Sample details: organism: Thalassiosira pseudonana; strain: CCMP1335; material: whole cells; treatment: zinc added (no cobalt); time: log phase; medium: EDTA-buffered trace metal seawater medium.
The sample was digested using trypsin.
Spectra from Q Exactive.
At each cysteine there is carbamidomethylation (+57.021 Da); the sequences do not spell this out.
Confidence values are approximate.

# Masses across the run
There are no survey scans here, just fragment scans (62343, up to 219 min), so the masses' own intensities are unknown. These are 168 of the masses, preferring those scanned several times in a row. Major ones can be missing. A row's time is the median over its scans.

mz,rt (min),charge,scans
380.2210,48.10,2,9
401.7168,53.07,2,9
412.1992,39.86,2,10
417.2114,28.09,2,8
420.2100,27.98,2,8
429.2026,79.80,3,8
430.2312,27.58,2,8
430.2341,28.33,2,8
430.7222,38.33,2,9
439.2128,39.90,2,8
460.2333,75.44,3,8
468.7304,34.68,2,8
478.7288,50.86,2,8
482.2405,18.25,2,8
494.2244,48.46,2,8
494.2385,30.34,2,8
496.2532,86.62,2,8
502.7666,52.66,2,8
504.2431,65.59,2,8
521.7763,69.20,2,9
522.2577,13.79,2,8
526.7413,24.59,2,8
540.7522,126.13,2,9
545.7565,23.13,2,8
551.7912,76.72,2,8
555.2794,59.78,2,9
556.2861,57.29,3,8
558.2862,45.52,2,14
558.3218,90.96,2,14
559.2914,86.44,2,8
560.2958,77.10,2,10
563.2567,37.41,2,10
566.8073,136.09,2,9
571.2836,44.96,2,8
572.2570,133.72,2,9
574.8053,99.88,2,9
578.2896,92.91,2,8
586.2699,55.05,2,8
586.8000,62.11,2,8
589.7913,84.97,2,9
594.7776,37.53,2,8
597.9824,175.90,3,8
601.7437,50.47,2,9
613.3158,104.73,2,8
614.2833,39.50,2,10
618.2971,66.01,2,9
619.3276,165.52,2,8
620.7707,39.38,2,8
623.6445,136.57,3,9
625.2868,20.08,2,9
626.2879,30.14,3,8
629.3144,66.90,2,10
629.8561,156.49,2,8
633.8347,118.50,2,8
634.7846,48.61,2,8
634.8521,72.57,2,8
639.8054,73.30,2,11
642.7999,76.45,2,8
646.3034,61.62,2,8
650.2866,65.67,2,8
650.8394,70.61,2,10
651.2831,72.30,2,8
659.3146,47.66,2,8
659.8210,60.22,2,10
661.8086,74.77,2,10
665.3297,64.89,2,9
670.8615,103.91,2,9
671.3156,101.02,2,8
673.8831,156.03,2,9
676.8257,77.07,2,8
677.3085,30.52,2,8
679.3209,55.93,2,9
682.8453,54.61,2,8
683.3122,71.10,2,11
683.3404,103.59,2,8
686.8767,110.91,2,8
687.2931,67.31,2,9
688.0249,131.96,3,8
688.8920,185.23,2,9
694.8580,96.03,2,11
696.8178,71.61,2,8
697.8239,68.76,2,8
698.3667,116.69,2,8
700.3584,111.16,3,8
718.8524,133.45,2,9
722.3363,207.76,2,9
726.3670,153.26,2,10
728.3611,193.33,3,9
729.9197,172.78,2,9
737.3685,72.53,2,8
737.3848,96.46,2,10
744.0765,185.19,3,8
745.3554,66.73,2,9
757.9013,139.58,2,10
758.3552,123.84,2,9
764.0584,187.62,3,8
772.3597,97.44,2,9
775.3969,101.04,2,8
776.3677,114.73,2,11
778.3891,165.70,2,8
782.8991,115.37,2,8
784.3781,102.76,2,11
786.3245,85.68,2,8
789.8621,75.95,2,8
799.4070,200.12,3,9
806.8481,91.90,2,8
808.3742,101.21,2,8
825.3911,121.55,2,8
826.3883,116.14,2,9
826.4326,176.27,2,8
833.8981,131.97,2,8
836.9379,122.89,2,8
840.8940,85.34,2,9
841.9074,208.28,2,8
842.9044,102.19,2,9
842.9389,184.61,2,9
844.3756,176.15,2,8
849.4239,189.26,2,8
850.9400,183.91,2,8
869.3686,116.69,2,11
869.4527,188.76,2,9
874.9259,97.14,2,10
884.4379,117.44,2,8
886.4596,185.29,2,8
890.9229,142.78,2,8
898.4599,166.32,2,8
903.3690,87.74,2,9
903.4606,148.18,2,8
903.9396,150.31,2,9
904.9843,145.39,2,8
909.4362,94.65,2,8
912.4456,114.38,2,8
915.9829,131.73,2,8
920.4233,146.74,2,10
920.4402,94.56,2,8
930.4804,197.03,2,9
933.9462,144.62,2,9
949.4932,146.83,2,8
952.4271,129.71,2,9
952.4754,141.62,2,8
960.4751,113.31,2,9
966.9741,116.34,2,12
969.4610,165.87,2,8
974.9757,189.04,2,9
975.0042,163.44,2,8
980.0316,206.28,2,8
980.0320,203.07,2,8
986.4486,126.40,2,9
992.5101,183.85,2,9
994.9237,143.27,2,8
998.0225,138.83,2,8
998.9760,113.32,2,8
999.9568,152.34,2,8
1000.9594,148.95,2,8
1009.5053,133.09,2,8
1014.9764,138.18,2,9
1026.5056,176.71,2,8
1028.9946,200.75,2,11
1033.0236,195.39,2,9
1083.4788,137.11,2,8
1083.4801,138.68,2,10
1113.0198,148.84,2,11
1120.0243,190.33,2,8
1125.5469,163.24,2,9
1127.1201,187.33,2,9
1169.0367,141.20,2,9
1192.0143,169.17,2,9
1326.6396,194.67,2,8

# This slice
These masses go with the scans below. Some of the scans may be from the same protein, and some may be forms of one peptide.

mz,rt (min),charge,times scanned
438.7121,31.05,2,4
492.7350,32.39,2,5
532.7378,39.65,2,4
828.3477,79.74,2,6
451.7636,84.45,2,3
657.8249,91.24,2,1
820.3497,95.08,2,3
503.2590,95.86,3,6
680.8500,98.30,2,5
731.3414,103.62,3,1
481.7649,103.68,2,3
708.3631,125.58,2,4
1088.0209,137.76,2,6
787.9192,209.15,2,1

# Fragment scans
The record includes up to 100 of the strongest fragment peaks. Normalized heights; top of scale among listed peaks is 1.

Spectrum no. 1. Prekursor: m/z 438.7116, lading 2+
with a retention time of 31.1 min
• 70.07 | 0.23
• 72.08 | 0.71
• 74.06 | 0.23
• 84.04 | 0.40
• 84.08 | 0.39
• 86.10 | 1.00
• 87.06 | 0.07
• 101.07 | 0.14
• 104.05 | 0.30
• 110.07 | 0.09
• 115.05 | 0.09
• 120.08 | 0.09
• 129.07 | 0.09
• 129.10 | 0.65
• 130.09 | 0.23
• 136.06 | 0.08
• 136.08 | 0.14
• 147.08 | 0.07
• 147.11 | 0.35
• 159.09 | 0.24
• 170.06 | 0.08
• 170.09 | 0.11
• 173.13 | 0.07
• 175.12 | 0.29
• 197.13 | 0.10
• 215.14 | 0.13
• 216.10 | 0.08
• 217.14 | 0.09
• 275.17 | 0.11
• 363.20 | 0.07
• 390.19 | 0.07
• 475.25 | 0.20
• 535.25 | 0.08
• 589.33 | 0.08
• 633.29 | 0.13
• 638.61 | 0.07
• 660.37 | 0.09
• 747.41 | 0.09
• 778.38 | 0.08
Rank 1: no peptide assigned

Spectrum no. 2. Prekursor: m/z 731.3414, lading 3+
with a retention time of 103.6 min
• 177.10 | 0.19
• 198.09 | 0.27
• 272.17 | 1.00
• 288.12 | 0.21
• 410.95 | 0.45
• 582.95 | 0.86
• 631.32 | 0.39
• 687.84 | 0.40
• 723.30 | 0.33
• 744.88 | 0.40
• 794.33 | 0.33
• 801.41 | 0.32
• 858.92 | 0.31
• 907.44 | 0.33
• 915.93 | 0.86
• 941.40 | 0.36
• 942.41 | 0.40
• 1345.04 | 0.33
Rank 1: no reliable match

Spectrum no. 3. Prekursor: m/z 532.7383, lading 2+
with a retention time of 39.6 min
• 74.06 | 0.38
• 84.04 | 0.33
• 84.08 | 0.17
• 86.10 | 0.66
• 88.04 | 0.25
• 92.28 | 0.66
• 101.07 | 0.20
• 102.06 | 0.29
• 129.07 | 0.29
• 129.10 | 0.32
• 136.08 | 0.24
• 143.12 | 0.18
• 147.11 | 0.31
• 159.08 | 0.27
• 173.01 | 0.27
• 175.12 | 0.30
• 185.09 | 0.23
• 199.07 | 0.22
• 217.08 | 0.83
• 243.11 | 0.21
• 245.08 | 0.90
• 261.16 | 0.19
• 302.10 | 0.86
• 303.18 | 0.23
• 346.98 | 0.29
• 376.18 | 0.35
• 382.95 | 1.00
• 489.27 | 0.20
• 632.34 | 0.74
Rank 1: DEGMTVEQR (98%)
Protein: Branched-chain-amino-acid transaminase (THAPSDRAFT_21813, B8BY53, Thalassiosira pseudonana)
Peak annotations:
| m/z | ion |
|---|---|
| 74.06 | imm. T |
| 84.04 | imm. E-H2O |
| 88.04 | a1 |
| 101.07 | imm. Q |
| 102.06 | imm. E |
| 175.12 | y1 |
| 217.08 | a2 |
| 245.08 | b2 |
| 302.10 | b3 |
| 303.18 | y2 |
| 632.34 | y5 |

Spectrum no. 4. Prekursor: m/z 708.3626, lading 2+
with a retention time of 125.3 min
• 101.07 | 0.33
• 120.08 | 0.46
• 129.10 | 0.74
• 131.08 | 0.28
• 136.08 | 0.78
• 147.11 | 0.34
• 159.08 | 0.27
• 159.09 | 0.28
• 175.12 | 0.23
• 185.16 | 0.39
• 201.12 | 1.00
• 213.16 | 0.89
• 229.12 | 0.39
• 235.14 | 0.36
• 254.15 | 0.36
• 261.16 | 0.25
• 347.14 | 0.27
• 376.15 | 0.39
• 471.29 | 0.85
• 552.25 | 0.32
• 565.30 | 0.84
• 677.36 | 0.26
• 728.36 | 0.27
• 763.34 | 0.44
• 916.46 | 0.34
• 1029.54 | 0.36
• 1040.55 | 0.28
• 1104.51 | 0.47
Rank 1: GTLDLDVCAPLNK (98%)
Protein: Pyruvate dehydrogenase E1 component subunit beta (THAPSDRAFT_41005, B8C5P9, Thalassiosira pseudonana)
Peak annotations:
| m/z | ion |
|---|---|
| 129.10 | y1-H2O |
| 131.08 | a2 |
| 147.11 | y1 |
| 159.08 | b2 |
| 254.15 | b3-H2O |
| 261.16 | y2 |
| 471.29 | y4 |
| 916.46 | y8 |
| 1029.54 | y9 |

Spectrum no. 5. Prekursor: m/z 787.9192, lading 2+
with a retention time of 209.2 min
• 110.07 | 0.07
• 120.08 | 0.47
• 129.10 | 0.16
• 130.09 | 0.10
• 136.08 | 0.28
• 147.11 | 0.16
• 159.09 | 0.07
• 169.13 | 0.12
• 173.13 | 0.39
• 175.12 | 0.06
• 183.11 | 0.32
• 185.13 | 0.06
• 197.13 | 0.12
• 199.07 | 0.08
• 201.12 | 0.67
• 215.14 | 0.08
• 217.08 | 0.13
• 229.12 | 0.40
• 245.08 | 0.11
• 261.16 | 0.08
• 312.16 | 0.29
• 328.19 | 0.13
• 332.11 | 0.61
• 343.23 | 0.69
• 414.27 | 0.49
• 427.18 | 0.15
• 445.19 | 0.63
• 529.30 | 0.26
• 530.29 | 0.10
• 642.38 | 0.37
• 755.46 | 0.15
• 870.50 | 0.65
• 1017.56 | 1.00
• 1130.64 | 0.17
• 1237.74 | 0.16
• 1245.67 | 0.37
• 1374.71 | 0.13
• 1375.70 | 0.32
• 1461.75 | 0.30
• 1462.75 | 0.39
Rank 1: ISEDLFDLLDAPVK (99%)
Protein: Pyruvate dehydrogenase E1 component subunit beta (THAPSDRAFT_41005, B8C5P9, Thalassiosira pseudonana)
Peak annotations:
| m/z | ion |
|---|---|
| 120.08 | imm. F |
| 129.10 | y1-H2O |
| 130.09 | y1-NH3 |
| 147.11 | y1 |
| 169.13 | internal PV-CO |
| 173.13 | a2 |
| 183.11 | b2-H2O |
| 197.13 | internal PV |
| 199.07 | internal SE-H2O |
| 201.12 | b2 |
| 217.08 | internal SE |
| 229.12 | internal DL |
| 245.08 | internal ED |
| 261.16 | internal LF |
| 312.16 | b3-H2O |
| 332.11 | internal SED |
| 343.23 | y3 |
| 414.27 | y4 |
| 427.18 | b4-H2O |
| 445.19 | b4 |
| 529.30 | y5 |
| 642.38 | y6 |
| 755.46 | y7 |
| 870.50 | y8 |
| 1017.56 | y9 |
| 1130.64 | y10 |
| 1245.67 | y11 |
| 1374.71 | y12 |
| 1461.75 | y13 |
| 1462.75 | y13+i |

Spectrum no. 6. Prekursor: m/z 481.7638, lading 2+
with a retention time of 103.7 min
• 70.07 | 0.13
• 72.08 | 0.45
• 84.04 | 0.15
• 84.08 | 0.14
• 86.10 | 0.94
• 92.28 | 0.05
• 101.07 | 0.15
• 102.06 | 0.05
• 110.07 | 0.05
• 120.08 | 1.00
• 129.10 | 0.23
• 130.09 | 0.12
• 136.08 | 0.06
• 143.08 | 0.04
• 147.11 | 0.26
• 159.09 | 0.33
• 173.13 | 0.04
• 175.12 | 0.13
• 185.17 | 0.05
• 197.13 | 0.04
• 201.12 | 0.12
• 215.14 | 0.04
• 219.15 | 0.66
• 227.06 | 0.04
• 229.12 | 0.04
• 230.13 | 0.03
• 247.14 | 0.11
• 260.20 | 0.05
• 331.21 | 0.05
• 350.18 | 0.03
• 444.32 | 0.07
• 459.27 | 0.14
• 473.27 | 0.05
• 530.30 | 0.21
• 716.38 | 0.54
Rank 1: FVWAQGVR (99%)
Protein: 60S ribosomal protein L31 (THAPSDRAFT_27101, B8BUM0, Thalassiosira pseudonana)
Peak annotations:
| m/z | ion |
|---|---|
| 72.08 | imm. V |
| 84.04 | imm. Q-NH3 |
| 101.07 | imm. Q |
| 120.08 | imm. F |
| 159.09 | imm. W |
| 175.12 | y1 |
| 219.15 | a2 |
| 247.14 | b2 |
| 331.21 | y3 |
| 350.18 | y6-NH3^2 |
| 459.27 | y4 |
| 530.30 | y5 |
| 716.38 | y6 |

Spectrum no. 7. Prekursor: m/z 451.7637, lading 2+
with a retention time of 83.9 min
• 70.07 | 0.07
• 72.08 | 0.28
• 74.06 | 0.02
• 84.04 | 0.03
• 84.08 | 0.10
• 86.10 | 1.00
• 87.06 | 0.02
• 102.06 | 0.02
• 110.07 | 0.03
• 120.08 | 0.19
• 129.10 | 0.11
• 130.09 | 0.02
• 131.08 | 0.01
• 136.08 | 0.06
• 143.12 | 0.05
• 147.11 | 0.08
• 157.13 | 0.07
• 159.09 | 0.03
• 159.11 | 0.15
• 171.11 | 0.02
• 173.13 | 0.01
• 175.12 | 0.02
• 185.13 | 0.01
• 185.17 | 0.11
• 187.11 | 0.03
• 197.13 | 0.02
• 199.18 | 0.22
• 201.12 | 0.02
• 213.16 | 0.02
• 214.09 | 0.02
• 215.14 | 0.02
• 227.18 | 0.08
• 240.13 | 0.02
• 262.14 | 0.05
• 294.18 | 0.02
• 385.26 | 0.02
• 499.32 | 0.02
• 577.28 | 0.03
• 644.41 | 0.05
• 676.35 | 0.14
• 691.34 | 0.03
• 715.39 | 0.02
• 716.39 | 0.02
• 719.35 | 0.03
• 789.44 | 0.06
Rank 1: ILVDSLDK (98%)
Protein: V-type proton ATPase subunit C (THAPS_29053, B5YNY5, Thalassiosira pseudonana)
Peak annotations:
| m/z | ion |
|---|---|
| 72.08 | imm. V |
| 84.08 | imm. K-NH3 |
| 86.10 | imm. L/I |
| 129.10 | y1-H2O |
| 130.09 | y1-NH3 |
| 147.11 | y1 |
| 173.13 | internal SL-CO |
| 185.17 | internal LV-CO |
| 199.18 | a2 |
| 201.12 | internal SL |
| 213.16 | internal LV |
| 227.18 | b2 |
| 262.14 | y2 |
| 577.28 | y5 |
| 676.35 | y6 |
| 789.44 | y7 |

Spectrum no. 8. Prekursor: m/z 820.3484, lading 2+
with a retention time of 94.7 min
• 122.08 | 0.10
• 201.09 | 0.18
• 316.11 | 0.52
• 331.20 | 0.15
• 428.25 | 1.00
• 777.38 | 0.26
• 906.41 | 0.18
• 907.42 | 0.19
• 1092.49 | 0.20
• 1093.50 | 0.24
Rank 1: AEDMTWEGEYPPSK (99%)
Protein: Uncharacterized protein (THAPSDRAFT_20965, B8BRQ8, Thalassiosira pseudonana)
Peak annotations:
| m/z | ion |
|---|---|
| 201.09 | b2 |
| 316.11 | b3 |
| 331.20 | y3 |
| 428.25 | y4 |
| 777.38 | y7 |
| 906.41 | y8 |
| 907.42 | y8+i |
| 1092.49 | y9 |
| 1093.50 | y9+i |

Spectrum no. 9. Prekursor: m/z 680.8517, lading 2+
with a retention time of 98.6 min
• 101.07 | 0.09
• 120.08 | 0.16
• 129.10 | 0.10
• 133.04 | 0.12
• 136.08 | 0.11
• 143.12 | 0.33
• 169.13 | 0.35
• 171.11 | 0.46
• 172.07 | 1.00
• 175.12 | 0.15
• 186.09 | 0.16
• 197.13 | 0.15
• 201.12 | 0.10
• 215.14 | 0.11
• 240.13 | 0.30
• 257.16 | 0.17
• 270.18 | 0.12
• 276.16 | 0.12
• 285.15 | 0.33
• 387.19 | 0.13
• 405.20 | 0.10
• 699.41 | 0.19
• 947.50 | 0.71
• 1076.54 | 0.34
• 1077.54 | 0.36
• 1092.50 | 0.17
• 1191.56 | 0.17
Rank 1: no confident match

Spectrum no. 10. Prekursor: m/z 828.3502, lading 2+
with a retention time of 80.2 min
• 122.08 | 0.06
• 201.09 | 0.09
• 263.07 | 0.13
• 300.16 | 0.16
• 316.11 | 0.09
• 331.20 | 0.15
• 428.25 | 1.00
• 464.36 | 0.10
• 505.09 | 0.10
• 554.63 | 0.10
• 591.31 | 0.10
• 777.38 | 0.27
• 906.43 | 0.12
Relative to scan 8, this peptide measures about 16.00 Da heavier. Shared peaks include scan 8's b2, b3, y3, y4, y7 and y8.
Rank 1: AEDM[+15.9949]TWEGEYPPSK (80%); AEDMTW[+15.9949]EGEYPPSK (20%)
Positional isomers that this scan does not fully resolve.
Protein: Uncharacterized protein (THAPSDRAFT_20965, B8BRQ8, Thalassiosira pseudonana)
Peak annotations (first sequence):
| m/z | ion |
|---|---|
| 201.09 | b2 |
| 263.07 | internal DM[+15.9949] |
| 316.11 | b3 |
| 331.20 | y3 |
| 428.25 | y4 |
| 591.31 | y5 |
| 777.38 | y7 |
| 906.43 | y8 |

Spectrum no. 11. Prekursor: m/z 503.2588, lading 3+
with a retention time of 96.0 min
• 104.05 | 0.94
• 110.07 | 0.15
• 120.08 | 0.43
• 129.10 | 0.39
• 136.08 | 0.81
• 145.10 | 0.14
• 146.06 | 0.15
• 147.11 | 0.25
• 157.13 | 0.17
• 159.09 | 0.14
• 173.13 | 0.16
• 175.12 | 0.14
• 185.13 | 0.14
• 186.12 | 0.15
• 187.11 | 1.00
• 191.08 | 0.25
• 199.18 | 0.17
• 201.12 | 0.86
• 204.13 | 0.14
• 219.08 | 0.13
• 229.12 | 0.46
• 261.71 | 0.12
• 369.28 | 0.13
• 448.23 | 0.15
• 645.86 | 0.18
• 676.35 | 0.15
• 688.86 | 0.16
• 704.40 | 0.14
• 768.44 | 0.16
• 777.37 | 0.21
Rank 1: no peptide assigned

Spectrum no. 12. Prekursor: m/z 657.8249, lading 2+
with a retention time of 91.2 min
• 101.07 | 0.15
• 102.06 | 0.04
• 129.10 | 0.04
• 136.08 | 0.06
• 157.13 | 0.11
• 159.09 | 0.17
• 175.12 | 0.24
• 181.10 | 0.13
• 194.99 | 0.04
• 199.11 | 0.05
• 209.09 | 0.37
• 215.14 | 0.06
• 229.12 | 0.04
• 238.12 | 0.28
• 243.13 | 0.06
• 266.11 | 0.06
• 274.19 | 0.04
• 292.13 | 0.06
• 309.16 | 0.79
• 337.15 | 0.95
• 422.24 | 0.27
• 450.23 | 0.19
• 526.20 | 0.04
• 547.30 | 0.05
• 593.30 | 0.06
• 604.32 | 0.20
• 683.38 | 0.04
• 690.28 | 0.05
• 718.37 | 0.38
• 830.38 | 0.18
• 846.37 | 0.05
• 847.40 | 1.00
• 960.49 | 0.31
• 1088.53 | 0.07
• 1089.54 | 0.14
Rank 1: EPGAIENGSWVR (99%)
Protein: Uncharacterized protein (THAPSDRAFT_20965, B8BRQ8, Thalassiosira pseudonana)
Peak annotations:
| m/z | ion |
|---|---|
| 102.06 | a1 |
| 159.09 | imm. W |
| 175.12 | y1 |
| 199.11 | a2 |
| 209.09 | b2-H2O |
| 215.14 | internal IE-CO |
| 243.13 | internal IE |
| 266.11 | b3-H2O |
| 274.19 | y2 |
| 337.15 | b4-H2O |
| 450.23 | b5-H2O |
| 547.30 | y4 |
| 593.30 | y11^2 |
| 604.32 | y5 |
| 718.37 | y6 |
| 830.38 | y7-NH3 |
| 847.40 | y7 |
| 960.49 | y8 |
| 1088.53 | y10 |

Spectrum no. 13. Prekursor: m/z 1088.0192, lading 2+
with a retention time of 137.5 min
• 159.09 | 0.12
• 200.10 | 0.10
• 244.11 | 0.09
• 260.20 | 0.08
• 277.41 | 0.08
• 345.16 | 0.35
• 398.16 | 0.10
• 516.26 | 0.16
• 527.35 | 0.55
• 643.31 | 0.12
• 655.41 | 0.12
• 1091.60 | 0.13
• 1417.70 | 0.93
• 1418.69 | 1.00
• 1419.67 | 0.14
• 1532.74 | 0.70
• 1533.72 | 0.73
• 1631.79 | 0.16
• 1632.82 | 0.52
Rank 1: AQTGWVDPNDASYDQPGLLK (90%)
Protein: Fucoxanthin chlorophyll a/c protein, LI818 clade (Lhcx2, B8CGG2, Thalassiosira pseudonana)
Peak annotations:
| m/z | ion |
|---|---|
| 159.09 | imm. W |
| 200.10 | b2 |
| 244.11 | internal GW |
| 260.20 | y2 |
| 345.16 | internal TGW |
| 398.16 | internal PNDA |
| 527.35 | y5 |
| 643.31 | b6 |
| 655.41 | y6 |
| 1417.70 | y13 |
| 1418.69 | y13+i |
| 1532.74 | y14 |
| 1631.79 | y15 |

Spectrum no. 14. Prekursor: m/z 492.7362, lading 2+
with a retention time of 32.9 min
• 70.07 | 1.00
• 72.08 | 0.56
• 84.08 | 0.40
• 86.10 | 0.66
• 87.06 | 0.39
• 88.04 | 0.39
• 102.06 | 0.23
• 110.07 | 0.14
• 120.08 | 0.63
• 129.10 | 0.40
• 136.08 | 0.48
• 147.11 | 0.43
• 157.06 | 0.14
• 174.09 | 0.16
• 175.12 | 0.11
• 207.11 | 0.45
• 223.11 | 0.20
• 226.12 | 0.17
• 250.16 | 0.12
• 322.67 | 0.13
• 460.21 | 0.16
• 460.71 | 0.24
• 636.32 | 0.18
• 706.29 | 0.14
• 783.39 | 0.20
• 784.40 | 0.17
Rank 1: none found

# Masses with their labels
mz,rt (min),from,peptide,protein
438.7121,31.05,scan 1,not assigned,-
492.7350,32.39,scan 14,not assigned,-
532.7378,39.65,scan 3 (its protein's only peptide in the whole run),DEGMTVEQR,Branched-chain-amino-acid transaminase (B8BY53) (rests on one peptide)
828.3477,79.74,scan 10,AEDM[+15.9949]TWEGEYPPSK (site uncertain),Uncharacterized protein (B8BRQ8)
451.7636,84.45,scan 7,ILVDSLDK,V-type proton ATPase subunit C (B5YNY5)
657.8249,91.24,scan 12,EPGAIENGSWVR,Uncharacterized protein (B8BRQ8)
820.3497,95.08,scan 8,AEDMTWEGEYPPSK,Uncharacterized protein (B8BRQ8)
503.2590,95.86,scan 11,not assigned,-
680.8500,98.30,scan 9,not assigned,-
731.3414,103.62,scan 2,not assigned,-
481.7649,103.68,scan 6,FVWAQGVR,60S ribosomal protein L31 (B8BUM0)
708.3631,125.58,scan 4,GTLDLDVCAPLNK,Pyruvate dehydrogenase E1 component subunit beta (B8C5P9)
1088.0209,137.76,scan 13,AQTGWVDPNDASYDQPGLLK,Lhcx2
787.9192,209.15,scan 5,ISEDLFDLLDAPVK,Pyruvate dehydrogenase E1 component subunit beta (B8C5P9)

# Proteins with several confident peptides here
- Scans 4 and 5: 2 peptides of Pyruvate dehydrogenase E1 component subunit beta (THAPSDRAFT_41005, B8C5P9, Thalassiosira pseudonana). These scans cover residues 165-177 and 267-280 of its 318 residues.
- Scans 8, 10 and 12: 2 peptides of Uncharacterized protein (THAPSDRAFT_20965, B8BRQ8, Thalassiosira pseudonana). These scans cover residues 49-62 and 100-111 of its 139 residues.